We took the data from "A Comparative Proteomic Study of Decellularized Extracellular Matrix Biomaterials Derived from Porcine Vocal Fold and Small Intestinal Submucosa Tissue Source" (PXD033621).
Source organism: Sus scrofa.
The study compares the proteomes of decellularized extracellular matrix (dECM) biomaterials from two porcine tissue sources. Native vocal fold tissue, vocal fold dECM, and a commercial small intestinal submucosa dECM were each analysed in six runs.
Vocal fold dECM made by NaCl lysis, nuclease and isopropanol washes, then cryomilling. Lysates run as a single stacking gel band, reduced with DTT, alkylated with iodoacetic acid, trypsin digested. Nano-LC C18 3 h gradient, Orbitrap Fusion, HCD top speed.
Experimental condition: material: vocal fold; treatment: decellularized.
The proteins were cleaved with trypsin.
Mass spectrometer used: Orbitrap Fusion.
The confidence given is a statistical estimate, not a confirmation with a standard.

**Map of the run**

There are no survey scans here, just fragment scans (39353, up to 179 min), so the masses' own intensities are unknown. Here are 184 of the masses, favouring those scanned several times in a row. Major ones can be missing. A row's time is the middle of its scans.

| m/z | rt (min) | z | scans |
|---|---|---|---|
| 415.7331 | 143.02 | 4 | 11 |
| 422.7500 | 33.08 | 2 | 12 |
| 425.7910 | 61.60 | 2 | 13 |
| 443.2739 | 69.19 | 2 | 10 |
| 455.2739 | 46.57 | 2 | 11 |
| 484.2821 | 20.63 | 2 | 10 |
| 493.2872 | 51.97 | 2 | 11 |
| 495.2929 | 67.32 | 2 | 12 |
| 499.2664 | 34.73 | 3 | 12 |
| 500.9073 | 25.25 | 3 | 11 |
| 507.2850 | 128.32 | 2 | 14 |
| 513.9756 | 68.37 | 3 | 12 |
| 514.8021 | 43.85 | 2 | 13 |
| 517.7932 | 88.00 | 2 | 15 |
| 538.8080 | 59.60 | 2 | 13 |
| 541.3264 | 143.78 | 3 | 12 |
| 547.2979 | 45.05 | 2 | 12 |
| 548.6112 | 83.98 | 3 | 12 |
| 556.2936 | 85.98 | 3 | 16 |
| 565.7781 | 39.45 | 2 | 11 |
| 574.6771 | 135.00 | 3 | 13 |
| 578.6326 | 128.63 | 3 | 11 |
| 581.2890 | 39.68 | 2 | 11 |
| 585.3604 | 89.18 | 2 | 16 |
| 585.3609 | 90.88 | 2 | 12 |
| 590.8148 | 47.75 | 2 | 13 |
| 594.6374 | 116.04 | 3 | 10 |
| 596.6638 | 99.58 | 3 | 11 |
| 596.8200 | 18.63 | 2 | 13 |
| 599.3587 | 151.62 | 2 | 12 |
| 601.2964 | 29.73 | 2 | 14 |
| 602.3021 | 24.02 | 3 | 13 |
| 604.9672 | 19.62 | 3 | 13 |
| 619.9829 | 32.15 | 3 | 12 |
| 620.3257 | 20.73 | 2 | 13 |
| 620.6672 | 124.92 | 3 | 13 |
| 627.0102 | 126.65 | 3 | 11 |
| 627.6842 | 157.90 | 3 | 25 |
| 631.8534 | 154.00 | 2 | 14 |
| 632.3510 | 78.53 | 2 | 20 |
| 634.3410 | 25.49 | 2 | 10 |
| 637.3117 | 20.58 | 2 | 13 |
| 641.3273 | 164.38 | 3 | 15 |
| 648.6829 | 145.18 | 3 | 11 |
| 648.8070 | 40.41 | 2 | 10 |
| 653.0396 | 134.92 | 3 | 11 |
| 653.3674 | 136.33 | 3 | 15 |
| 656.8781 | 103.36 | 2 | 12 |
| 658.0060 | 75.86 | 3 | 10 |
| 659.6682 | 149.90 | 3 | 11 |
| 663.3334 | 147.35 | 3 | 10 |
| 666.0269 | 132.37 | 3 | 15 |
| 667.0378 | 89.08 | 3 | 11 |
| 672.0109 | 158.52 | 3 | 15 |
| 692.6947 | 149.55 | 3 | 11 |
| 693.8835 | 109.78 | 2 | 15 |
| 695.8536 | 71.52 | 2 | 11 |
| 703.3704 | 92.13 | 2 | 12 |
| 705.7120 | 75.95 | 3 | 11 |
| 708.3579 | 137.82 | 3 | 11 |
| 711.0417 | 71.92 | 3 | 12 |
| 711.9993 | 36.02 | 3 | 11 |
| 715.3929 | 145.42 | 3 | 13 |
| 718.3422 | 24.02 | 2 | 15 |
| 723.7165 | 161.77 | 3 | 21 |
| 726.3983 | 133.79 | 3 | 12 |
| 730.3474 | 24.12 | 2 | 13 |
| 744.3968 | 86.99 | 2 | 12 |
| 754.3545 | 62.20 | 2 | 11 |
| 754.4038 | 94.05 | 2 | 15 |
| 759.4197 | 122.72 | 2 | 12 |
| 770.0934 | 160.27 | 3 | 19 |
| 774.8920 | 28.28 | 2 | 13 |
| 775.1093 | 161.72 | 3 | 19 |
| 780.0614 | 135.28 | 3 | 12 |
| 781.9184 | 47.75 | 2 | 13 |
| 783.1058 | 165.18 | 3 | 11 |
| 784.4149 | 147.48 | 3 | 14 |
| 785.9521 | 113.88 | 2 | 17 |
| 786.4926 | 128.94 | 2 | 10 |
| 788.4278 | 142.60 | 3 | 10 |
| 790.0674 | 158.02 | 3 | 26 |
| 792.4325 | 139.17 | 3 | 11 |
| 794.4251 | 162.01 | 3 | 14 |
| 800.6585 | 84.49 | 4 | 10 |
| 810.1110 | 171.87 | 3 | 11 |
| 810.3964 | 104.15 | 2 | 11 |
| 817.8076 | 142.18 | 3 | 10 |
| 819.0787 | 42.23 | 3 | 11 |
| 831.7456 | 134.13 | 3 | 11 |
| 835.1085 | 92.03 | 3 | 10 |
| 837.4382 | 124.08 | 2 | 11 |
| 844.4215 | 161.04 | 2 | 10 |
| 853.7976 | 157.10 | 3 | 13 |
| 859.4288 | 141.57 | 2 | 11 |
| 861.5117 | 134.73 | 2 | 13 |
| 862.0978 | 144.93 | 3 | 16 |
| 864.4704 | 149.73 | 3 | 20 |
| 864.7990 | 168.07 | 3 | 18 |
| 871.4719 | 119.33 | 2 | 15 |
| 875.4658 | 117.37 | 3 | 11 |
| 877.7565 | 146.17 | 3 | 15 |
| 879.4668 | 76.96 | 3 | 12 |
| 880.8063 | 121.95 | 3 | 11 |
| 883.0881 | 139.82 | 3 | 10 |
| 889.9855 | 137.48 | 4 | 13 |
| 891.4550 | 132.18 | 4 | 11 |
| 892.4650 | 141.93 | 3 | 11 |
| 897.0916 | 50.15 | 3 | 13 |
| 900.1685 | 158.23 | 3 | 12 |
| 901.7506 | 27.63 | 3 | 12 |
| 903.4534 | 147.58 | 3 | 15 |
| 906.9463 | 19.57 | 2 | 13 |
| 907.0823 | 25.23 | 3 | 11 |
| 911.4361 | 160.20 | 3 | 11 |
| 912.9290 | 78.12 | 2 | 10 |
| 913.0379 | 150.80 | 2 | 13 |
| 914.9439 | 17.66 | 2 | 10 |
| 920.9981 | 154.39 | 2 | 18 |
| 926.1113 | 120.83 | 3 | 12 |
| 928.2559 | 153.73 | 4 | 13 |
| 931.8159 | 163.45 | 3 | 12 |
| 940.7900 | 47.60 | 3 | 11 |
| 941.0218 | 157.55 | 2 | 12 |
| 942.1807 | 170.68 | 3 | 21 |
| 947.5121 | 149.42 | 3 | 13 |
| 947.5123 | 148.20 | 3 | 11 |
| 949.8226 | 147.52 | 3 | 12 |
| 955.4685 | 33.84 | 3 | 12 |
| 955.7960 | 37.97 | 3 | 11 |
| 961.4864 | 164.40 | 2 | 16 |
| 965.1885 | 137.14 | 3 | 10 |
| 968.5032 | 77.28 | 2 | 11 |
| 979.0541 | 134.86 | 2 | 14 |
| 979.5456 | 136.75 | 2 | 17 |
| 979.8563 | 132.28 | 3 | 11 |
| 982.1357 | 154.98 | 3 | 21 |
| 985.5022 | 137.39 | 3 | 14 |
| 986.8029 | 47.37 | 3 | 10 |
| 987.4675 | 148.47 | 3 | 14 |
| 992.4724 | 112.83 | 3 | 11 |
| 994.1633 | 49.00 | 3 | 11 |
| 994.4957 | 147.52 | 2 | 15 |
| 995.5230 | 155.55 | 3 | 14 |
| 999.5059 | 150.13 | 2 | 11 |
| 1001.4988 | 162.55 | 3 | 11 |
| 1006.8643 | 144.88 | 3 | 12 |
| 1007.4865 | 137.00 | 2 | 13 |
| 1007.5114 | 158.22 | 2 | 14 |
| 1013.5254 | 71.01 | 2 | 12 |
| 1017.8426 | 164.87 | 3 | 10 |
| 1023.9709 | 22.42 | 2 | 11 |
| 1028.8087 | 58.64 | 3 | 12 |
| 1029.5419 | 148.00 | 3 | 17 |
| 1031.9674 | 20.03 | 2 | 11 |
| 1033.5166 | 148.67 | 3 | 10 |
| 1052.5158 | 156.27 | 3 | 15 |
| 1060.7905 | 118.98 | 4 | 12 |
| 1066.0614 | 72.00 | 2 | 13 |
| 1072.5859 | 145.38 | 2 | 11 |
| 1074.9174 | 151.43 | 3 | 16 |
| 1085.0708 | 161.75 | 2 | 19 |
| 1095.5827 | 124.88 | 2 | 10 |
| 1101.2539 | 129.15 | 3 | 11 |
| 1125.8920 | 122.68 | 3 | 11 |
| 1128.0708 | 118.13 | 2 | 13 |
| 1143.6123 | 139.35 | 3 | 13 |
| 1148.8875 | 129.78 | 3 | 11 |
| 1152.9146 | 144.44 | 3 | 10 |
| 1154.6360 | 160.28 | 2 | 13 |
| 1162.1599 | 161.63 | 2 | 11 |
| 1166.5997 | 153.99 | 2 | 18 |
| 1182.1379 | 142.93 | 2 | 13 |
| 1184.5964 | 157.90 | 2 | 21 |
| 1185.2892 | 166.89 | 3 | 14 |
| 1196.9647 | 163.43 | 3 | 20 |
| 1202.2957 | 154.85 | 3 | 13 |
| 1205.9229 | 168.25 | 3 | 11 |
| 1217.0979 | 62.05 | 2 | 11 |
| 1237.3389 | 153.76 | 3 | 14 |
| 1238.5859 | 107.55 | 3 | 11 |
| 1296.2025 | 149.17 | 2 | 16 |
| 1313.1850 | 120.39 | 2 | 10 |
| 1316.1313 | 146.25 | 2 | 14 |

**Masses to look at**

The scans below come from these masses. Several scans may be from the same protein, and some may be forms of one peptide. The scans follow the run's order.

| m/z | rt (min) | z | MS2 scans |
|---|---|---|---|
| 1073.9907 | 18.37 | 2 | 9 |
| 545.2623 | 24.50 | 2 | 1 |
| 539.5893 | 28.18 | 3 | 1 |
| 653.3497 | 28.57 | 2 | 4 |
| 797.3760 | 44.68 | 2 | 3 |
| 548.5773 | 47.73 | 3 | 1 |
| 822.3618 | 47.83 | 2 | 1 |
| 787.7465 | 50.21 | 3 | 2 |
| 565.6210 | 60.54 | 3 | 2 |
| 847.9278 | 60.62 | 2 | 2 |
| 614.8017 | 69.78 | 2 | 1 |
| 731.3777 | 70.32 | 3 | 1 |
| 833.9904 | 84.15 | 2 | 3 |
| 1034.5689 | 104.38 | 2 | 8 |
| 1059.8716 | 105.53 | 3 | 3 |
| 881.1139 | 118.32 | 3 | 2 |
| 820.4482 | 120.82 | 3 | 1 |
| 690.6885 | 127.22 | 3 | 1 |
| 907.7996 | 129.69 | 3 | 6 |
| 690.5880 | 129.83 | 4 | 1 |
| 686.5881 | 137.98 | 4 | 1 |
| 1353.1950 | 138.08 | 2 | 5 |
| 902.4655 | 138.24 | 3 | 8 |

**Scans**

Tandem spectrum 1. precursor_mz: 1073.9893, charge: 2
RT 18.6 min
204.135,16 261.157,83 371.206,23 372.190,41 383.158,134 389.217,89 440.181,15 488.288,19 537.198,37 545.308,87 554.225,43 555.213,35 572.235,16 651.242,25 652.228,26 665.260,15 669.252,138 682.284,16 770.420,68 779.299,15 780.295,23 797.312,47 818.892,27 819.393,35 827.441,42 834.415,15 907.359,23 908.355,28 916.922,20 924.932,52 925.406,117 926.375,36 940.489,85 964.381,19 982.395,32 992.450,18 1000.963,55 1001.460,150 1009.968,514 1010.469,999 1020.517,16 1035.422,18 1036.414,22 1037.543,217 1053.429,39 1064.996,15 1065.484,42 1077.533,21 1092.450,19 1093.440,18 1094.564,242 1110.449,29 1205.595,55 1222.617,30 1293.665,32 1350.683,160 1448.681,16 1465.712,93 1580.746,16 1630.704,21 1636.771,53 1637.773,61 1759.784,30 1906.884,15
Fragment matches: none
Ranked matches: not identified

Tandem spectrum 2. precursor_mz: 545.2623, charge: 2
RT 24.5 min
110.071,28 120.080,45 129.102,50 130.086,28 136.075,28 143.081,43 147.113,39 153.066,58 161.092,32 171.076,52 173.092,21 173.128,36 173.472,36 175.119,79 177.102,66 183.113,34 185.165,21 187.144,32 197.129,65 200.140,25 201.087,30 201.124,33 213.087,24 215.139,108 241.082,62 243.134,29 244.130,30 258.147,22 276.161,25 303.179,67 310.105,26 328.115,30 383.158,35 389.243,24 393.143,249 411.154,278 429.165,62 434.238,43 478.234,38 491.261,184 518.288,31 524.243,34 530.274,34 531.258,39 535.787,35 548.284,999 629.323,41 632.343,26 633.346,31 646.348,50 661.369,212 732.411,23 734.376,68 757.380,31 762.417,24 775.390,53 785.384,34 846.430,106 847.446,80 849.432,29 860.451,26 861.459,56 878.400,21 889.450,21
Fragment matches: 175.119 -> y1 +R; 434.238 -> y4 +GTT; 491.261 -> y5 +G; 548.284 -> y6 +G; 661.369 -> y7 +L; 762.417 -> y8 +T; 241.082 -> b2 +[-17.0265]-QE; 328.115 -> b3 +S; 429.165 -> b4 +T; 530.274 -> y6-H2O; 531.258 -> y6-NH3; 310.105 -> b3-H2O; 411.154 -> b4-H2O; 524.243 -> b5-H2O; 213.087 -> a2; 187.144 -> internal-TL-CO; 197.129 -> internal-TL-H2O; 215.139 -> internal-TL
Ranked matches: {"[-17.0265]-QESTLGGGTTR": "99%"}
Protein: Collagen alpha-1(XIV) chain (A0A480NIR7)
Another precursor seems to contribute: ELAEQELEK, 2+, precursor 544.78. Ions: 147.113 -> y1; 243.134 -> b2; 389.243 -> y3; 518.288 -> y4; 646.348 -> y5; 775.390 -> y6; 846.430 -> y7

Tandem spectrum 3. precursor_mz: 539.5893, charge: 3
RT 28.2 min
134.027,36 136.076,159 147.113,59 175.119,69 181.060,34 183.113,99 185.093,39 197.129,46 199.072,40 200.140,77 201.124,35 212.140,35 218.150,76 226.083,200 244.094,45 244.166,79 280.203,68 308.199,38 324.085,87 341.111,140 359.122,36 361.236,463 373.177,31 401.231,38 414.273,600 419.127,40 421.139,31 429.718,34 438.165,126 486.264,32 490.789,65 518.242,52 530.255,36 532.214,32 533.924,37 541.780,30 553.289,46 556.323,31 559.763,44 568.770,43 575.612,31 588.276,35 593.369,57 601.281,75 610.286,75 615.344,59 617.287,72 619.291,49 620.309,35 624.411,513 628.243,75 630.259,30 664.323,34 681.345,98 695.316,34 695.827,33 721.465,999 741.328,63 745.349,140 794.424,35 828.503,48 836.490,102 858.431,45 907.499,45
Fragment matches: 175.119 -> y1 +R; 530.255 -> y4 +HM[+15.9949]A; 617.287 -> y5 +S; 745.349 -> y6 +Q; 373.177 -> y6^2; 858.431 -> y7 +I; 429.718 -> y7^2; 486.264 -> y8^2 +L; 695.316 -> y11^2 +C[+58.0055]EQ; 553.289 -> y5-CH4SO; 681.345 -> y6-CH4SO; 541.780 -> y9-NH3^2; 628.243 -> b5-H2O; 741.328 -> b6-H2O; 200.140 -> a2; 533.924 -> precursor-NH3^3
Ranked matches: {"QVC[+58.0055]EQLIQSHM[+15.9949]AR": "90%"}
Protein: Collagen alpha-1(XIV) chain (A0A480NIR7)
Another precursor seems to contribute: ENDPPIPVAK, 2+, precursor 540.29. Ions: 147.113 -> y1; 218.150 -> y2; 244.094 -> b2; 359.122 -> b3; 414.273 -> y4; 624.411 -> y6; 721.465 -> y7; 836.490 -> y8

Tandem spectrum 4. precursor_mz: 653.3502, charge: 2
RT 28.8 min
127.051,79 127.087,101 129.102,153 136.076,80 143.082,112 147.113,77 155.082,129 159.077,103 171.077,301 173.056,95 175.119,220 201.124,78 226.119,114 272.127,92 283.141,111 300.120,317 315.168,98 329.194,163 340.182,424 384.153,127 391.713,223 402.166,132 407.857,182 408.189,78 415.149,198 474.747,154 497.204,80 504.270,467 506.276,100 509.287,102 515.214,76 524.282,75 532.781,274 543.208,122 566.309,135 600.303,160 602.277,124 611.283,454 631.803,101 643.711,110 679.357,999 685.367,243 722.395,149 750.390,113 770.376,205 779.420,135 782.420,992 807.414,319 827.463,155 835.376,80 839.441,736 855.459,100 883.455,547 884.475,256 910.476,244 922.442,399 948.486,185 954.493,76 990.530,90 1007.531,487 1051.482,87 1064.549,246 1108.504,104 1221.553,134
Fragment matches: 175.119 -> y1 +R; 685.367 -> y7; 782.420 -> y8 +P; 391.713 -> y8^2; 839.441 -> y9 +G; 910.476 -> y10 +A; 1007.531 -> y11 +P; 504.270 -> y11^2; 1064.549 -> y12 +G; 532.781 -> y12^2; 524.282 -> b7; 506.276 -> b7-H2O; 226.119 -> internal-GPA; 283.141 -> internal-GPAG
Ranked matches: {"GALGPAGPP[+15.9949]GGP[+15.9949]GLR": "75%"}
Protein: Collagen alpha-1(XIV) chain (A0A480NIR7), if the peptide is right

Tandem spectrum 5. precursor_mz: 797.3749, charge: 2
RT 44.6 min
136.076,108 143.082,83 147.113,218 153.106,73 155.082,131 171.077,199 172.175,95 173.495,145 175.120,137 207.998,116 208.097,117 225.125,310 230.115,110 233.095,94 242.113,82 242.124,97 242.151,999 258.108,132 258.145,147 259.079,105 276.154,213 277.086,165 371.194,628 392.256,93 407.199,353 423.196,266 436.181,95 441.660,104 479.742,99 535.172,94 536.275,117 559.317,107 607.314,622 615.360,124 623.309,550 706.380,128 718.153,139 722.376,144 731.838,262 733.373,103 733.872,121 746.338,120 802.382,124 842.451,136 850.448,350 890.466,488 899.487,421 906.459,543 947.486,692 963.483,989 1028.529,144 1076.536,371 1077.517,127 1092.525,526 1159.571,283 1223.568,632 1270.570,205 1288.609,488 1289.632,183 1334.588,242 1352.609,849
Fragment matches: 147.113 -> y1 +K; 276.154 -> y2 +E; 423.196 -> y3 +M[+15.9949]; 536.275 -> y4 +I; 623.309 -> y5 +S; 722.376 -> y6 +V; 906.459 -> y8 +PS; 963.483 -> y9 +G; 1092.525 -> y10 +E; 1223.568 -> y11 +M; 1352.609 -> y12 +E; 242.151 -> b2 +LQ; 371.194 -> b3 +E; 258.145 -> y2-H2O; 899.487 -> y9-CH4SO; 1028.529 -> y10-CH4SO; 1159.571 -> y11-CH4SO; 1288.609 -> y12-CH4SO; 1334.588 -> y12-H2O; 731.838 -> y13-H2O^2; 225.125 -> b2-NH3; 155.082 -> internal-GP; 230.115 -> internal-QE-CO; 242.113 -> internal-GPS; 258.108 -> internal-QE; 277.086 -> internal-M[+15.9949]E
Ranked matches: {"LQEMEGPSVSIM[+15.9949]EK": "95%"}
Protein: Collagen alpha-1(XIV) chain (A0A480NIR7)

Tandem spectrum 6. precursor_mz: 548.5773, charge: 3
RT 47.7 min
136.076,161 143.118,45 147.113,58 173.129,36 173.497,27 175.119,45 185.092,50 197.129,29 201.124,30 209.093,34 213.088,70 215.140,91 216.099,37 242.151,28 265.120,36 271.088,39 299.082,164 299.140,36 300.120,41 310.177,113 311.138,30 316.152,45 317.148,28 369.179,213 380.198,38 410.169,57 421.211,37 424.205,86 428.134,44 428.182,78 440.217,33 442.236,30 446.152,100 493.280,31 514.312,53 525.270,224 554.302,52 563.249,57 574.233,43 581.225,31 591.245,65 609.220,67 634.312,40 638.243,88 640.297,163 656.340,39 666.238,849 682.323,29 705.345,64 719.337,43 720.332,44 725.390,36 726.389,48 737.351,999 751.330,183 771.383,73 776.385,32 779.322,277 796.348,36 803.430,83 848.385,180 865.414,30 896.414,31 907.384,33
Fragment matches: 147.113 -> y1 +K; 310.177 -> y2 +Y; 525.270 -> y4 +SQ; 640.297 -> y5 +D; 737.351 -> y6 +P; 369.179 -> y6^2; 865.414 -> y7 +Q; 299.082 -> b2 +HC[+58.0055]; 446.152 -> b3 +F; 609.220 -> b4 +Y; 666.238 -> b5 +G; 779.322 -> b6 +L; 907.384 -> b7 +Q; 421.211 -> y3-NH3; 719.337 -> y6-H2O; 848.385 -> y7-NH3; 424.205 -> y7-H2O^2; 271.088 -> a2; 581.225 -> a4; 638.243 -> a5; 751.330 -> a6; 185.092 -> internal-PD-CO; 213.088 -> internal-PD; 216.099 -> internal-SQ; 242.151 -> internal-LQ; 300.120 -> internal-PDS; 428.182 -> internal-QPDS; 591.245 -> internal-PDSQY; 136.076 -> imm(Y)
Ranked matches: {"HC[+58.0055]FYGLQPDSQYK": "99%"}
Protein: Collagen alpha-1(XIV) chain (A0A480NIR7)

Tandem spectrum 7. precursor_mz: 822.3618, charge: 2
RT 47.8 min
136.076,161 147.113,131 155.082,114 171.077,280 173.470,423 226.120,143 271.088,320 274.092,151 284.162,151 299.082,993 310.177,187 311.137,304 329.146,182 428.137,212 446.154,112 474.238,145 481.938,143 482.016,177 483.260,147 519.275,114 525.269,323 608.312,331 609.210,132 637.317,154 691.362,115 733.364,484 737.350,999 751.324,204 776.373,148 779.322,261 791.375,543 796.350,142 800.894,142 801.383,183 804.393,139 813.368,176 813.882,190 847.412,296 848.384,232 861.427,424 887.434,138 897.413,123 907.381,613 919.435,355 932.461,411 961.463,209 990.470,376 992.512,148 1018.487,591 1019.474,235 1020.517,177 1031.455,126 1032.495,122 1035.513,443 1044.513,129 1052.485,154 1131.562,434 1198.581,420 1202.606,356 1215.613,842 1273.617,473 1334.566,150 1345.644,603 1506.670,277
Same neutral mass as scan 6, in a different charge state and at about the same time. The peaks in common include scan 6's b3, b4, b6, b7, y1, y2, y4 and y6.
Fragment matches: 147.113 -> y1 +K; 310.177 -> y2 +Y; 525.269 -> y4 +SQ; 737.350 -> y6 +PD; 1035.513 -> y9 +GLQ; 1198.581 -> y10 +Y; 1345.644 -> y11 +F; 1506.670 -> y12 +C[+58.0055]; 299.082 -> b2 +HC[+58.0055]; 446.154 -> b3 +F; 609.210 -> b4 +Y; 779.322 -> b6 +GL; 907.381 -> b7 +Q; 1334.566 -> b11; 848.384 -> y7-NH3; 961.463 -> y8-NH3; 1018.487 -> y9-NH3; 428.137 -> b3-H2O; 271.088 -> a2; 751.324 -> a6; 813.368 -> precursor-H2O^2; 226.120 -> internal-QP; 136.076 -> imm(Y)
Ranked matches: {"HC[+58.0055]FYGLQPDSQYK": "99%"}
Protein: Collagen alpha-1(XIV) chain (A0A480NIR7)

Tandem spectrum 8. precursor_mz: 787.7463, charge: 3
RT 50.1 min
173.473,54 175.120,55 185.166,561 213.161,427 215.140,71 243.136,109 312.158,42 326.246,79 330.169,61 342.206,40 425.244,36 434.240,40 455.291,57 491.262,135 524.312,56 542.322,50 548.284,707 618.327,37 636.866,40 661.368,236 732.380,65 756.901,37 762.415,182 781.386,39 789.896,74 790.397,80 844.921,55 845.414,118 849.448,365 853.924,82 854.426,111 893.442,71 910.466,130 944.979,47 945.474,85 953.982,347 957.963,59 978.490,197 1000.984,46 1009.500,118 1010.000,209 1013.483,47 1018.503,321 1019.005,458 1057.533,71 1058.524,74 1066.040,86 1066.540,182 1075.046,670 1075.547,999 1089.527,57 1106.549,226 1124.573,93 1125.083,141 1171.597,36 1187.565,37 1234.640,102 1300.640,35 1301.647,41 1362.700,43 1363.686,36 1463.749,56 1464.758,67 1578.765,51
Relative to scan 2, this peptide measures about 1271.71 Da heavier. Recurring here: that scan's y1, y4, y5, y6, y7 and y8.
Fragment matches: 175.120 -> y1 +R; 434.240 -> y4 +GTT; 491.262 -> y5 +G; 548.284 -> y6 +G; 661.368 -> y7 +L; 762.415 -> y8 +T; 849.448 -> y9 +S; 978.490 -> y10 +E; 1106.549 -> y11 +Q; 1234.640 -> y12 +K; 1362.700 -> y13 +Q; 1463.749 -> y14 +T; 732.380 -> y14^2; 789.896 -> y15^2 +D; 853.924 -> y16^2 +Q; 910.466 -> y17^2 +L; 953.982 -> y18^2 +S; 1018.503 -> y19^2 +E; 1075.046 -> y20^2 +I; 1124.573 -> y21^2 +V; 213.161 -> b2 +IV; 326.246 -> b3 +I; 455.291 -> b4 +E; 542.322 -> b5 +S; 756.901 -> b13^2; 1089.527 -> y11-NH3; 781.386 -> y15-NH3^2; 844.921 -> y16-H2O^2; 845.414 -> y16-NH3^2; 944.979 -> y18-H2O^2; 945.474 -> y18-NH3^2; 1009.500 -> y19-H2O^2; 1010.000 -> y19-NH3^2; 1066.040 -> y20-H2O^2; 1066.540 -> y20-NH3^2; 524.312 -> b5-H2O; 185.166 -> a2; 215.140 -> internal-TL; 243.136 -> internal-IE; 312.158 -> internal-IES-H2O; 330.169 -> internal-IES; 342.206 -> internal-VIE; 790.397 -> y15^2 13C; 854.426 -> y16^2 13C; 1019.005 -> y19^2 13C; 1075.547 -> y20^2 13C; 1125.083 -> y21^2 13C; 1464.758 -> y14 13C
Ranked matches: {"IVIESLQDTQKQESTLGGGTTR": "99%"}
Protein: Collagen alpha-1(XIV) chain (A0A480NIR7)

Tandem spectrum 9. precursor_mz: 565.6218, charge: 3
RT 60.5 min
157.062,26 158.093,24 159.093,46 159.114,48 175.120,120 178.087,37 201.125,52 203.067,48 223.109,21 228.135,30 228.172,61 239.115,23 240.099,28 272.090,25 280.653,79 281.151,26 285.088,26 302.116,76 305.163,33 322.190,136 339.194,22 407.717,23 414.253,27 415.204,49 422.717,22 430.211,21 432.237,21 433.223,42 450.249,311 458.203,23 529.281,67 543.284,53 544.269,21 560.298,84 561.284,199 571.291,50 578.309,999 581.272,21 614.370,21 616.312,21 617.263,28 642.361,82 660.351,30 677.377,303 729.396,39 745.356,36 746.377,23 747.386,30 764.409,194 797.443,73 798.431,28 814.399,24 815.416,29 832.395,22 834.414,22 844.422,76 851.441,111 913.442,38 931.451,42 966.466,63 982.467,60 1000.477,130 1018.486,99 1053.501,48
Fragment matches: 175.120 -> y1 +R; 322.190 -> y2 +F; 450.249 -> y3 +Q; 578.309 -> y4 +Q; 677.377 -> y5 +V; 339.194 -> y5^2; 764.409 -> y6 +S; 851.441 -> y7 +S; 966.466 -> y8 +D; 1053.501 -> y9 +S; 228.172 -> b2 +VK; 414.253 -> b3 +W; 529.281 -> b4 +D; 642.361 -> b5 +I; 729.396 -> b6 +S; 844.422 -> b7 +D; 422.717 -> b7^2; 931.451 -> b8 +S; 1018.486 -> b9 +S; 158.093 -> y1-NH3; 305.163 -> y2-NH3; 432.237 -> y3-H2O; 433.223 -> y3-NH3; 560.298 -> y4-H2O; 561.284 -> y4-NH3; 660.351 -> y5-NH3; 747.386 -> y6-NH3; 834.414 -> y7-NH3; 913.442 -> b8-H2O; 1000.477 -> b9-H2O; 614.370 -> a5; 201.125 -> internal-IS; 203.067 -> internal-SD; 228.135 -> internal-VQ; 302.116 -> internal-WD; 430.211 -> internal-KWD; 159.093 -> imm(W)
Ranked matches: {"VKWDISDSSVQQFR": "99%"}
Protein: Collagen alpha-1(XIV) chain (A0A480NIR7)

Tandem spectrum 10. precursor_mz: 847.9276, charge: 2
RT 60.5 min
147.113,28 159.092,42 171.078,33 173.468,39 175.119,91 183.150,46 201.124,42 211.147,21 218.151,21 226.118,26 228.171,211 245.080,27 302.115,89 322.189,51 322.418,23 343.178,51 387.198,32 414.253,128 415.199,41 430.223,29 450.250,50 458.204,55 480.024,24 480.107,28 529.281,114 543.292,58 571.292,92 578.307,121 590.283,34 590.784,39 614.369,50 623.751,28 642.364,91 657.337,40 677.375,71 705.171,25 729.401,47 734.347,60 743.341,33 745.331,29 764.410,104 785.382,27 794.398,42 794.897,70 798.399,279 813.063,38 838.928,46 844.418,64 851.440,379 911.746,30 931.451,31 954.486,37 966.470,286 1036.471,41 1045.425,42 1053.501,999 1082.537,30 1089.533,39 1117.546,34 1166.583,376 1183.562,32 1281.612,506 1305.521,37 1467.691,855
Same neutral mass as scan 9, in a different charge state and at about the same time. The peaks in common include scan 9's y2, y3, y4, y5, y6, y7, y8 and y9.
Fragment matches: 175.119 -> y1 +R; 322.189 -> y2 +F; 450.250 -> y3 +Q; 578.307 -> y4 +Q; 677.375 -> y5 +V; 764.410 -> y6 +S; 851.440 -> y7 +S; 966.470 -> y8 +D; 1053.501 -> y9 +S; 1166.583 -> y10 +I; 1281.612 -> y11 +D; 1467.691 -> y12 +W; 734.347 -> y12^2; 798.399 -> y13^2 +K; 228.171 -> b2 +VK; 414.253 -> b3 +W; 529.281 -> b4 +D; 642.364 -> b5 +I; 729.401 -> b6 +S; 844.418 -> b7 +D; 931.451 -> b8 +S; 1117.546 -> b10 +SV; 1036.471 -> y9-NH3; 211.147 -> b2-NH3; 614.369 -> a5; 838.928 -> precursor-H2O^2; 201.124 -> internal-IS; 302.115 -> internal-WD; 415.199 -> internal-WDI; 543.292 -> internal-KWDI; 159.092 -> imm(W)
Ranked matches: {"VKWDISDSSVQQFR": "99%"}
Protein: Collagen alpha-1(XIV) chain (A0A480NIR7)

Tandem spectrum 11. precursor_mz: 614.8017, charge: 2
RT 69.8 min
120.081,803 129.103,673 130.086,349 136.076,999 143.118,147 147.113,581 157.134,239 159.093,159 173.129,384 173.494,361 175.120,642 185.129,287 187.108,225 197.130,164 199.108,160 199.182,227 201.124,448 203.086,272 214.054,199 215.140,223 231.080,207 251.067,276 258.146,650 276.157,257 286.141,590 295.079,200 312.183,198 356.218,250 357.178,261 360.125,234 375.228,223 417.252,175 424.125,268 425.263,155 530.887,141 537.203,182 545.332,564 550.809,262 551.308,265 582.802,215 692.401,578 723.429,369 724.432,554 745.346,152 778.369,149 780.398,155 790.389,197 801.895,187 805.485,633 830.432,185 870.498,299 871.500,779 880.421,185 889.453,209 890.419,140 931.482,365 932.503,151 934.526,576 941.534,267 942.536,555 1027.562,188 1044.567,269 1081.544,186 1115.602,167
Fragment matches: 147.113 -> y1 +K; 276.157 -> y2 +E; 375.228 -> y3 +V; 545.332 -> y5 +GL; 692.401 -> y6 +F; 805.485 -> y7 +L; 934.526 -> y8 +E; 295.079 -> b2 +M[+15.9949]M[+15.9949]; 424.125 -> b3 +E; 537.203 -> b4 +L; 129.103 -> y1-H2O; 130.086 -> y1-NH3; 258.146 -> y2-H2O; 231.080 -> b2-CH4SO; 360.125 -> b3-CH4SO; 790.389 -> b7-CH4SO; 889.453 -> b8-CH4SO; 582.802 -> precursor-CH4SO^2; 417.252 -> internal-FGLV; 120.081 -> imm(F)
Ranked matches: {"M[+15.9949]M[+15.9949]ELFGLVEK": "99%"}
Protein: Collagen alpha-1(XIV) chain (A0A480NIR7)

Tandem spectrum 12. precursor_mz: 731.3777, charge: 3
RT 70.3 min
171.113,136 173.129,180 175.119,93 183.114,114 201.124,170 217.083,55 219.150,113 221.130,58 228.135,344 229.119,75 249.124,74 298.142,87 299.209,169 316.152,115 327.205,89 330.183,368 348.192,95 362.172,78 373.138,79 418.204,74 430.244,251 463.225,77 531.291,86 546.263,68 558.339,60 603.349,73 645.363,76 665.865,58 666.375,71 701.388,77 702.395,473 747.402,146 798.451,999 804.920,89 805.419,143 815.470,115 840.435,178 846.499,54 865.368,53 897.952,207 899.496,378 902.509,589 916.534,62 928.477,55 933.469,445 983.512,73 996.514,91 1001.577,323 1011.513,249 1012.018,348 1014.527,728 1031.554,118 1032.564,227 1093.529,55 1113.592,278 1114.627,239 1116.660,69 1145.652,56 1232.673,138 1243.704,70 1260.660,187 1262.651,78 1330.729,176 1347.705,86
Fragment matches: 175.119 -> y1 +R; 430.244 -> y4 +PSA; 558.339 -> y5 +K; 645.363 -> y6 +S; 702.395 -> y7 +G; 815.470 -> y8 +I; 902.509 -> y9 +S; 1001.577 -> y10 +V; 1243.704 -> y12 +EL; 1330.729 -> y13 +S; 665.865 -> y13^2; 747.402 -> y14^2 +Y; 804.920 -> y15^2 +D; 840.435 -> y16^2 +A; 897.952 -> y17^2 +D; 933.469 -> y18^2 +A; 1011.513 -> y20^2 +GV; 171.113 -> b2 +AV; 228.135 -> b3 +G; 327.205 -> b4 +V; 798.451 -> y8-NH3; 299.209 -> a4; 173.129 -> internal-SI-CO; 183.114 -> internal-SI-H2O; 201.124 -> internal-SI; 217.083 -> internal-SE; 373.138 -> internal-ADAD; 805.419 -> y15^2 13C; 1012.018 -> y20^2 13C
Ranked matches: {"AVGVADADYSELVSIGSKPSAR": "99%"}
Protein: Collagen alpha-1(XIV) chain (A0A480NIR7)

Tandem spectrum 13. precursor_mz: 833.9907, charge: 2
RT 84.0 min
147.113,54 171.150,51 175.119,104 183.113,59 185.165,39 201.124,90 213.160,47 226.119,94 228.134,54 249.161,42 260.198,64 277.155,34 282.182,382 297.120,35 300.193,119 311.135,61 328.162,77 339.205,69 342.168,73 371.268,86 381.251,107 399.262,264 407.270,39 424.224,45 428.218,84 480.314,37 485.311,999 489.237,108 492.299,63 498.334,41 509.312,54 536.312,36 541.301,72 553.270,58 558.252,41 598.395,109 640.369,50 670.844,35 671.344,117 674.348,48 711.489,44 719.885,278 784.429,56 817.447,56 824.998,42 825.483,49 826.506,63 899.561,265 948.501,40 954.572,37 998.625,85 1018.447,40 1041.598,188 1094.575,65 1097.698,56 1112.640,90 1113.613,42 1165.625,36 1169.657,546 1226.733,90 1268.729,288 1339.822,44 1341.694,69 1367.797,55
Fragment matches: 147.113 -> y1 +K; 260.198 -> y2 +L; 485.311 -> y4 +PQ; 598.395 -> y5 +I; 826.506 -> y7 +DI; 954.572 -> y8 +Q; 1041.598 -> y9 +S; 1112.640 -> y10 +A; 1169.657 -> y11 +G; 1268.729 -> y12 +V; 1367.797 -> y13 +V; 201.124 -> b2 +VT; 300.193 -> b3 +V; 399.262 -> b4 +V; 498.334 -> b5 +V; 183.113 -> b2-H2O; 282.182 -> b3-H2O; 381.251 -> b4-H2O; 371.268 -> a4; 825.483 -> precursor-NH3^2; 226.119 -> internal-PQ; 228.134 -> internal-VGA; 339.205 -> internal-IPQ
Ranked matches: {"VTVVVGASQDIIPQLK": "99%"}
Protein: Catechol O-methyltransferase (COMT, Q99028)
Another precursor seems to contribute: QAQIEVVPSASALIIK, 2+, precursor 833.99. Ions: 328.162 -> b3; 899.561 -> y9; 998.625 -> y10; 1097.698 -> y11; 1226.733 -> y12; 1339.822 -> y13

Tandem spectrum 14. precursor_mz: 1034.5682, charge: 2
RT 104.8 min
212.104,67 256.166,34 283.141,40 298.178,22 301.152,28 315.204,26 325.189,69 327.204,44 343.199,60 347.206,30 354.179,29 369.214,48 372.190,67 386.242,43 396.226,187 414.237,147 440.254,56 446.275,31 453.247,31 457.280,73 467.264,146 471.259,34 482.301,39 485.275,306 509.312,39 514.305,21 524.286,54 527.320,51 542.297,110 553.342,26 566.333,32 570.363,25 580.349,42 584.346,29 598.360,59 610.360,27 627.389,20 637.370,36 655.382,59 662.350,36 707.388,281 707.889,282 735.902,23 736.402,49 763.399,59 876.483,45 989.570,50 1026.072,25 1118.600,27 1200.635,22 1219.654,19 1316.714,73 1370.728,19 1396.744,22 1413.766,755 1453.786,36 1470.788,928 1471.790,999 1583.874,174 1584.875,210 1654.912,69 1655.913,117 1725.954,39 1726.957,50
Fragment matches: 347.206 -> y3 +TAR; 446.275 -> y4 +V; 662.350 -> y6 +SE; 763.399 -> y7 +T; 876.483 -> y8 +L; 989.570 -> y9 +L; 1219.654 -> y11 +TE; 1316.714 -> y12 +P; 1413.766 -> y13 +P; 707.388 -> y13^2; 1470.788 -> y14 +G; 735.902 -> y14^2; 1583.874 -> y15 +I; 1654.912 -> y16 +A; 1725.954 -> y17 +A; 343.199 -> b4; 414.237 -> b5 +A; 485.275 -> b6 +A; 598.360 -> b7 +I; 655.382 -> b8 +G; 1396.744 -> y13-NH3; 212.104 -> b3-H2O; 325.189 -> b4-H2O; 396.226 -> b5-H2O; 467.264 -> b6-H2O; 580.349 -> b7-H2O; 637.370 -> b8-H2O; 315.204 -> a4; 386.242 -> a5; 457.280 -> a6; 570.363 -> a7; 627.389 -> a8; 256.166 -> internal-ALA; 327.204 -> internal-ALAA; 707.889 -> y13^2 13C; 1471.790 -> y14 13C; 1584.875 -> y15 13C; 1655.913 -> y16 13C; 1726.957 -> y17 13C
Ranked matches: {"ASALAAIGPPTELLTSEVTAR": "99%"}
Protein: Collagen alpha-1(XIV) chain (A0A480NIR7)

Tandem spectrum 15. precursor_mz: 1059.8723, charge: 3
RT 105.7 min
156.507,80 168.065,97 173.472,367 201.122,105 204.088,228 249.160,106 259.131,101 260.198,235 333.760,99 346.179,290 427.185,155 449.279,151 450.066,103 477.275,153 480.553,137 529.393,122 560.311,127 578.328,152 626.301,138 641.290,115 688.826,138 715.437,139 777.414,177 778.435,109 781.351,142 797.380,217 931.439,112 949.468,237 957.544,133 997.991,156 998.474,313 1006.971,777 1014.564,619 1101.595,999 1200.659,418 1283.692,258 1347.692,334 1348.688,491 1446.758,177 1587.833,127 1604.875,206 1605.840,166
Fragment matches: 260.198 -> y2 +LK; 715.437 -> y6; 957.544 -> y8 +NQ; 1014.564 -> y9 +G; 1101.595 -> y10 +S; 1200.659 -> y11 +V; 1347.692 -> y12 +M[+15.9949]; 1446.758 -> y13 +V; 201.122 -> b2 +VT; 477.275 -> b4 +YL; 578.328 -> b5 +T; 777.414 -> b7 +AQ; 949.468 -> b9 +GD; 1587.833 -> y15-NH3; 346.179 -> b3-H2O; 560.311 -> b5-H2O; 931.439 -> b9-H2O; 449.279 -> a4; 427.185 -> internal-PAEE; 1348.688 -> y12 13C
Ranked matches: {"VTYLTAQGDPAEEVVGTVM[+15.9949]VSGNQNDLLLK": "90%"}
Protein: Collagen alpha-1(XIV) chain (A0A480NIR7)

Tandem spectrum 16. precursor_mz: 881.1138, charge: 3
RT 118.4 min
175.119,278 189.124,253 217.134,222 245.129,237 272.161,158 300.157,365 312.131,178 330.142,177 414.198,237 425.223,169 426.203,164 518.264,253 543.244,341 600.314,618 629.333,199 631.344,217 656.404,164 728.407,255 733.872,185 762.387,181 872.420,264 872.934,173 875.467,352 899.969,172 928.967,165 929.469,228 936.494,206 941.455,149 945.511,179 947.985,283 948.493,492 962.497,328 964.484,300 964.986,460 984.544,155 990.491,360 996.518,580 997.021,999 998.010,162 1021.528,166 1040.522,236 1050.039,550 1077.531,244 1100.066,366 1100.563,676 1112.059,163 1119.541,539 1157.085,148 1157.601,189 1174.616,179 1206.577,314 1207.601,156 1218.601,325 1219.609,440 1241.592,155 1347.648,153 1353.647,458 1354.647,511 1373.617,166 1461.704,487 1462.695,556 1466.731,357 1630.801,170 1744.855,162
Fragment matches: 175.119 -> y1 +R; 600.314 -> y6; 728.407 -> y7 +K; 875.467 -> y8 +F; 962.497 -> y9 +S; 1077.531 -> y10 +N[+0.9840]; 1206.577 -> y11 +E; 1353.647 -> y12 +F; 1466.731 -> y13 +I; 733.872 -> y13^2; 872.420 -> y15^2 +NY; 928.967 -> y16^2 +L; 964.484 -> y17^2 +A; 1100.066 -> y20^2 +TGL; 330.142 -> b4; 1021.528 -> b19^2; 1040.522 -> y19-H2O^2; 312.131 -> b4-H2O; 425.223 -> b5-H2O; 426.203 -> b5-NH3; 1157.601 -> b12-H2O; 272.161 -> internal-LTG; 929.469 -> y16^2 13C; 964.986 -> y17^2 13C; 1100.563 -> y20^2 13C; 1354.647 -> y12 13C
Ranked matches: {"GGNTLTGLALNYIFEN[+0.9840]SFKPEAGAR": "98%"}
Protein: Collagen alpha-1(XIV) chain (A0A480NIR7)

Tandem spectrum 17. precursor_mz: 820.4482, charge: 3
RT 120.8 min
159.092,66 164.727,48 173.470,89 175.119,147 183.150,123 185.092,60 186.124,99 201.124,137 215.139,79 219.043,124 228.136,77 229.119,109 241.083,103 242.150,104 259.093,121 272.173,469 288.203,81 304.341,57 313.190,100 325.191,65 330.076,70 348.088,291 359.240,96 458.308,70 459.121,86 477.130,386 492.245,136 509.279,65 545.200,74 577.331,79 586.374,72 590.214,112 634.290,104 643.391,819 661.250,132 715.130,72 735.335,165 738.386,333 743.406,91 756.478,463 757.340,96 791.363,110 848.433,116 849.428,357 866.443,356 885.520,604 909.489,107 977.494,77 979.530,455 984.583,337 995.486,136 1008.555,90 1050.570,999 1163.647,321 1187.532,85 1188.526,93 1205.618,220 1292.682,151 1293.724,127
Fragment matches: 175.119 -> y1 +R; 288.203 -> y2 +L; 359.240 -> y3 +A; 458.308 -> y4 +V; 586.374 -> y5 +Q; 643.391 -> y6 +G; 756.478 -> y7 +L; 885.520 -> y8 +E; 984.583 -> y9 +V; 186.124 -> b2 +GK; 738.386 -> b13^2
Ranked matches: {"GKFPVQLENIDSFVELGQVALR": "90%"}
Protein: Nicastrin (NCSTN, A0A8D1WQM0)

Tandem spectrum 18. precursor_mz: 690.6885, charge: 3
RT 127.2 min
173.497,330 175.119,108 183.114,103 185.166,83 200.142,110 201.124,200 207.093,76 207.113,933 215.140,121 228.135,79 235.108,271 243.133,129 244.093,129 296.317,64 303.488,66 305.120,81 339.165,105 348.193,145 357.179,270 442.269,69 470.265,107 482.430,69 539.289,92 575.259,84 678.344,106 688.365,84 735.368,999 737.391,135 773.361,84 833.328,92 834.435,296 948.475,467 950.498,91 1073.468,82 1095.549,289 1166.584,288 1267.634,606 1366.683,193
Fragment matches: 175.119 -> y1 +R; 678.344 -> y5; 735.368 -> y6 +G; 834.435 -> y7 +V; 948.475 -> y8 +N; 1095.549 -> y9 +F; 1166.584 -> y10 +A; 1267.634 -> y11 +T; 235.108 -> b2 +SF; 348.193 -> b3 +L; 207.113 -> a2; 183.114 -> internal-VT-H2O; 200.142 -> internal-NL-CO; 201.124 -> internal-VT; 215.140 -> internal-LE-CO; 228.135 -> internal-NL; 243.133 -> internal-LE; 244.093 -> internal-EN; 339.165 -> internal-LEN-H2O; 357.179 -> internal-LEN; 470.265 -> internal-LENL
Ranked matches: {"SFLENLVTAFNVGSEK[+58.0055]TR": "70%"}
Protein: Collagen alpha-1(XIV) chain (A0A480NIR7), if the peptide is right

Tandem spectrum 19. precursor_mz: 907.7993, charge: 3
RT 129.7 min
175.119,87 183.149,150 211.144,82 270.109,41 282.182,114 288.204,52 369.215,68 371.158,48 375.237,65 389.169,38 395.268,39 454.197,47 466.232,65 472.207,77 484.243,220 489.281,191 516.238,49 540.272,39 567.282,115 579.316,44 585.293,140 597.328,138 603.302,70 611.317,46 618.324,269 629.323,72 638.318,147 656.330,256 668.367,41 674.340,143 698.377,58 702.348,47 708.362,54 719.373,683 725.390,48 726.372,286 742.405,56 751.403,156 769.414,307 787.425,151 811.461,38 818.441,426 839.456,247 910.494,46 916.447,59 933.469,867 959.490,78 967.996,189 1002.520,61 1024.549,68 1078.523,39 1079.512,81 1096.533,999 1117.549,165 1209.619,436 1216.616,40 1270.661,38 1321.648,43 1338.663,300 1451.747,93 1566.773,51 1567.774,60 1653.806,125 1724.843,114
Fragment matches: 175.119 -> y1 +R; 288.204 -> y2 +L; 375.237 -> y3 +S; 489.281 -> y4 +N; 618.324 -> y5 +E; 719.373 -> y6 +T; 818.441 -> y7 +V; 933.469 -> y8 +D; 1096.533 -> y9 +Y; 1209.619 -> y10 +L; 1338.663 -> y11 +E; 1451.747 -> y12 +L; 726.372 -> y12^2; 1566.773 -> y13 +D; 1653.806 -> y14 +S; 1724.843 -> y15 +A; 967.996 -> y17^2 +PI; 389.169 -> b4; 603.302 -> b6 +TL; 674.340 -> b7 +A; 787.425 -> b8 +L; 1270.661 -> b13; 702.348 -> y6-NH3; 916.447 -> y8-NH3; 1078.523 -> y9-H2O; 1079.512 -> y9-NH3; 270.109 -> b3-H2O; 371.158 -> b4-H2O; 472.207 -> b5-H2O; 585.293 -> b6-H2O; 656.330 -> b7-H2O; 769.414 -> b8-H2O; 183.149 -> internal-LP-CO; 211.144 -> internal-LP; 282.182 -> internal-ALP; 369.215 -> internal-PIAS; 395.268 -> internal-LALP; 484.243 -> internal-PIASD; 597.328 -> internal-PIASDL; 1567.774 -> y13 13C
Ranked matches: {"GTETTLALPIASDLELYDVTENSLR": "99%"}
Protein: Collagen alpha-1(XIV) chain (A0A480NIR7)

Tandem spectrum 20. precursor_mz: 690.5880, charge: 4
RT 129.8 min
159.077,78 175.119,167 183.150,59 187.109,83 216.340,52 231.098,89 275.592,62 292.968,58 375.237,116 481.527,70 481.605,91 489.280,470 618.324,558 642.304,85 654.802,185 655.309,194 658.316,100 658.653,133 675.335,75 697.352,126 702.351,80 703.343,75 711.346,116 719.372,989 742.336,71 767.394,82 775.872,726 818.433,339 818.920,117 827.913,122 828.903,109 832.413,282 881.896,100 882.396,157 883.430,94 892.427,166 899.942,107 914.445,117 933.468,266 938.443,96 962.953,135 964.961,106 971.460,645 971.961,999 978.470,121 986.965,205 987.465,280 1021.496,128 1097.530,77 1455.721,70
Fragment matches: 175.119 -> y1 +R; 375.237 -> y3 +SL; 489.280 -> y4 +N; 618.324 -> y5 +E; 719.372 -> y6 +T; 818.433 -> y7 +V; 933.468 -> y8 +D; 881.896 -> y15^2; 938.443 -> y16^2 +I; 986.965 -> y17^2 +P; 159.077 -> b2 +GT; 702.351 -> y6-NH3; 882.396 -> y15^2 13C; 987.465 -> y17^2 13C
Ranked matches: {"GTETTLALPIASDLELYDVTENSLR plus a calcium ion in place of two protons (+37.947 Da), site not determined": "40%"}
Protein: Collagen alpha-1(XIV) chain (A0A480NIR7), if the peptide is right

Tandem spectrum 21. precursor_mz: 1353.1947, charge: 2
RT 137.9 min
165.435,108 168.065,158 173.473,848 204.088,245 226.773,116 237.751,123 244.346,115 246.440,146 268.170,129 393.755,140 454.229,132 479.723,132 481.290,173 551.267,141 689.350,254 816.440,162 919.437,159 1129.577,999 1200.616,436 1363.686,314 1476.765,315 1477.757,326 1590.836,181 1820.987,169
Fragment matches: 689.350 -> y7; 919.437 -> y9 +TE; 1129.577 -> y11 +PL; 1200.616 -> y12 +A; 1363.686 -> y13 +Y; 1476.765 -> y14 +L; 551.267 -> b5-NH3; 1477.757 -> y14 13C
Ranked matches: {"WNPVAGASGYLILYAPLTEGLAGDEK": "60%"}
Protein: Collagen alpha-1(XIV) chain (A0A480NIR7), if the peptide is right

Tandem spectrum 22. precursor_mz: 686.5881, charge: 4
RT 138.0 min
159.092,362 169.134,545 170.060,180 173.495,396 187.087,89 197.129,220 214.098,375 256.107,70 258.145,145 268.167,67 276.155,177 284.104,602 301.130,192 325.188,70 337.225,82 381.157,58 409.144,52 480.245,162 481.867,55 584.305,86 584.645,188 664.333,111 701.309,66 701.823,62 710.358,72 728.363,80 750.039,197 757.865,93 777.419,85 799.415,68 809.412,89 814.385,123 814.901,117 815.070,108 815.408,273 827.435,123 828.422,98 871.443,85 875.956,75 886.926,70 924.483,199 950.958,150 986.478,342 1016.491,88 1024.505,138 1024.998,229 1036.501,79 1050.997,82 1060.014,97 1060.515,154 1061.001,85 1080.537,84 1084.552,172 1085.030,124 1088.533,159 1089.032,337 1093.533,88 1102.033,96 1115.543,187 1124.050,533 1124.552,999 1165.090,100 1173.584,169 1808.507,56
Fragment matches: 276.155 -> y2 +EK; 701.309 -> y13^2; 757.865 -> y14^2 +L; 814.385 -> y15^2 +I; 1024.505 -> y19^2; 1060.014 -> y20^2 +A; 1088.533 -> y21^2 +G; 1124.050 -> y22^2 +A; 1173.584 -> y23^2 +V; 301.130 -> b2 +WN; 258.145 -> y2-H2O; 187.087 -> y3-H2O^2; 1050.997 -> y20-H2O^2; 1115.543 -> y22-NH3^2; 1165.090 -> y23-NH3^2; 284.104 -> b2-NH3; 381.157 -> b3-NH3; 268.167 -> internal-PVA; 325.188 -> internal-PVAG; 409.144 -> internal-E[+37.9469]GLA; 159.092 -> imm(W); 1024.998 -> y19^2 13C; 1060.515 -> y20^2 13C; 1089.032 -> y21^2 13C; 1124.552 -> y22^2 13C
Ranked matches: {"WNPVAGASGYLILYAPLTEGLAGDEK and a calcium ion in place of two protons (+37.947 Da), position not fixed by the fragments": "40%"}
Protein: Collagen alpha-1(XIV) chain (A0A480NIR7), if the peptide is right

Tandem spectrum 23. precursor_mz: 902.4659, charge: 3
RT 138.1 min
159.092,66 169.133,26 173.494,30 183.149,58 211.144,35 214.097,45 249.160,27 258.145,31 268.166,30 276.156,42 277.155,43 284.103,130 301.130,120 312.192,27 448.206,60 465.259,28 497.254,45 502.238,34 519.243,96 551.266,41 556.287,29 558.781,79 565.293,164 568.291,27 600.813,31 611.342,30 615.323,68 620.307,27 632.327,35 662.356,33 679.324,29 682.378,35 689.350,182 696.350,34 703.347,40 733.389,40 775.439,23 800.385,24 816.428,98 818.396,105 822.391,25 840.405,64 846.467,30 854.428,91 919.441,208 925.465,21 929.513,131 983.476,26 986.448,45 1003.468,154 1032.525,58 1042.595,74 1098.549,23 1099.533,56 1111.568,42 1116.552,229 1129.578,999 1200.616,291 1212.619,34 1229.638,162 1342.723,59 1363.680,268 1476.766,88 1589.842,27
Fragment matches: 276.156 -> y2 +EK; 448.206 -> y4 +GD; 519.243 -> y5 +A; 632.327 -> y6 +L; 689.350 -> y7 +G; 818.396 -> y8 +E; 919.441 -> y9 +T; 1032.525 -> y10 +L; 1129.578 -> y11 +P; 565.293 -> y11^2; 1200.616 -> y12 +A; 600.813 -> y12^2; 1363.680 -> y13 +Y; 1476.766 -> y14 +L; 1589.842 -> y15 +I; 301.130 -> b2 +WN; 497.254 -> b4 +PV; 568.291 -> b5 +A; 696.350 -> b7 +GA; 840.405 -> b9 +SG; 1003.468 -> b10 +Y; 1116.552 -> b11 +L; 1229.638 -> b12 +I; 1342.723 -> b13 +L; 258.145 -> y2-H2O; 800.385 -> y8-H2O; 1111.568 -> y11-H2O; 556.287 -> y11-H2O^2; 284.103 -> b2-NH3; 551.266 -> b5-NH3; 679.324 -> b7-NH3; 822.391 -> b9-H2O; 986.448 -> b10-NH3; 1098.549 -> b11-H2O; 1099.533 -> b11-NH3; 1212.619 -> b12-NH3; 183.149 -> internal-PL-CO; 211.144 -> internal-PL; 249.160 -> internal-YL-CO; 268.166 -> internal-PVA; 277.155 -> internal-YL; 312.192 -> internal-PLT; 611.342 -> internal-PLTEGL; 159.092 -> imm(W)
Ranked matches: {"WNPVAGASGYLILYAPLTEGLAGDEK": "99%"}
Protein: Collagen alpha-1(XIV) chain (A0A480NIR7)

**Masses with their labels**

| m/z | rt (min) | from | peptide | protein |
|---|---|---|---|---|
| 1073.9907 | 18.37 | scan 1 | not assigned | - |
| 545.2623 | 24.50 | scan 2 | [-17.0265]-QESTLGGGTTR | Collagen alpha-1(XIV) chain (A0A480NIR7) |
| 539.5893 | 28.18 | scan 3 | QVC[+58.0055]EQLIQSHM[+15.9949]AR | Collagen alpha-1(XIV) chain (A0A480NIR7) |
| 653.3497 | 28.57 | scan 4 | GALGPAGPP[+15.9949]GGP[+15.9949]GLR (uncertain) | Collagen alpha-1(XIV) chain (A0A480NIR7), if the peptide is right |
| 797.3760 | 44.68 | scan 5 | LQEMEGPSVSIM[+15.9949]EK | Collagen alpha-1(XIV) chain (A0A480NIR7) |
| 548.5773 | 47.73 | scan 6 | HC[+58.0055]FYGLQPDSQYK | Collagen alpha-1(XIV) chain (A0A480NIR7) |
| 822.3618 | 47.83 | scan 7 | HC[+58.0055]FYGLQPDSQYK | Collagen alpha-1(XIV) chain (A0A480NIR7) |
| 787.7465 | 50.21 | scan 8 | IVIESLQDTQKQESTLGGGTTR | Collagen alpha-1(XIV) chain (A0A480NIR7) |
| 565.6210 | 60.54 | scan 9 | VKWDISDSSVQQFR | Collagen alpha-1(XIV) chain (A0A480NIR7) |
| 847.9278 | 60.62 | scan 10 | VKWDISDSSVQQFR | Collagen alpha-1(XIV) chain (A0A480NIR7) |
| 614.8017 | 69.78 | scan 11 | M[+15.9949]M[+15.9949]ELFGLVEK | Collagen alpha-1(XIV) chain (A0A480NIR7) |
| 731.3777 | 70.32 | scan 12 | AVGVADADYSELVSIGSKPSAR | Collagen alpha-1(XIV) chain (A0A480NIR7) |
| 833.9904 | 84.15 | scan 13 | VTVVVGASQDIIPQLK | COMT |
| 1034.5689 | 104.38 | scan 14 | ASALAAIGPPTELLTSEVTAR | Collagen alpha-1(XIV) chain (A0A480NIR7) |
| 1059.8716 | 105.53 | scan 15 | VTYLTAQGDPAEEVVGTVM[+15.9949]VSGNQNDLLLK | Collagen alpha-1(XIV) chain (A0A480NIR7) |
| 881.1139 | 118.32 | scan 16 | GGNTLTGLALNYIFEN[+0.9840]SFKPEAGAR | Collagen alpha-1(XIV) chain (A0A480NIR7) |
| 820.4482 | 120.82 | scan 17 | GKFPVQLENIDSFVELGQVALR | NCSTN |
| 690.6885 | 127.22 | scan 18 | SFLENLVTAFNVGSEK[+58.0055]TR (uncertain) | Collagen alpha-1(XIV) chain (A0A480NIR7), if the peptide is right |
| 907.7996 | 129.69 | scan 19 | GTETTLALPIASDLELYDVTENSLR | Collagen alpha-1(XIV) chain (A0A480NIR7) |
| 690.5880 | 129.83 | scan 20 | GTETTLALPIASDLELYDVTENSLR with a calcium ion in place of two protons (+37.947 Da) (unlocalised) (only a guess) | Collagen alpha-1(XIV) chain (A0A480NIR7), if the peptide is right |
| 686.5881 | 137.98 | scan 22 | WNPVAGASGYLILYAPLTEGLAGDEK and a calcium ion in place of two protons (+37.947 Da), position not fixed by the fragments (only a guess) | Collagen alpha-1(XIV) chain (A0A480NIR7), if the peptide is right |
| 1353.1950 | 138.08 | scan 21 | WNPVAGASGYLILYAPLTEGLAGDEK (uncertain) | Collagen alpha-1(XIV) chain (A0A480NIR7), if the peptide is right |
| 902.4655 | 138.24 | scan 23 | WNPVAGASGYLILYAPLTEGLAGDEK | Collagen alpha-1(XIV) chain (A0A480NIR7) |

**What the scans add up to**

- Scans 2, 3, 5, 6, 7, 8, 9, 10, 11, 12, 14, 15, 16, 19 and 23: 13 peptides of Collagen alpha-1(XIV) chain (A0A480NIR7). These scans cover residues 232-256, 347-367, 436-460, 463-488, 753-796, 950-984, 991-1004, 1166-1187, 1232-1241 and 1622-1634 of its 1796 residues. Scans 4, 18, 20, 21 and 22 may belong here too.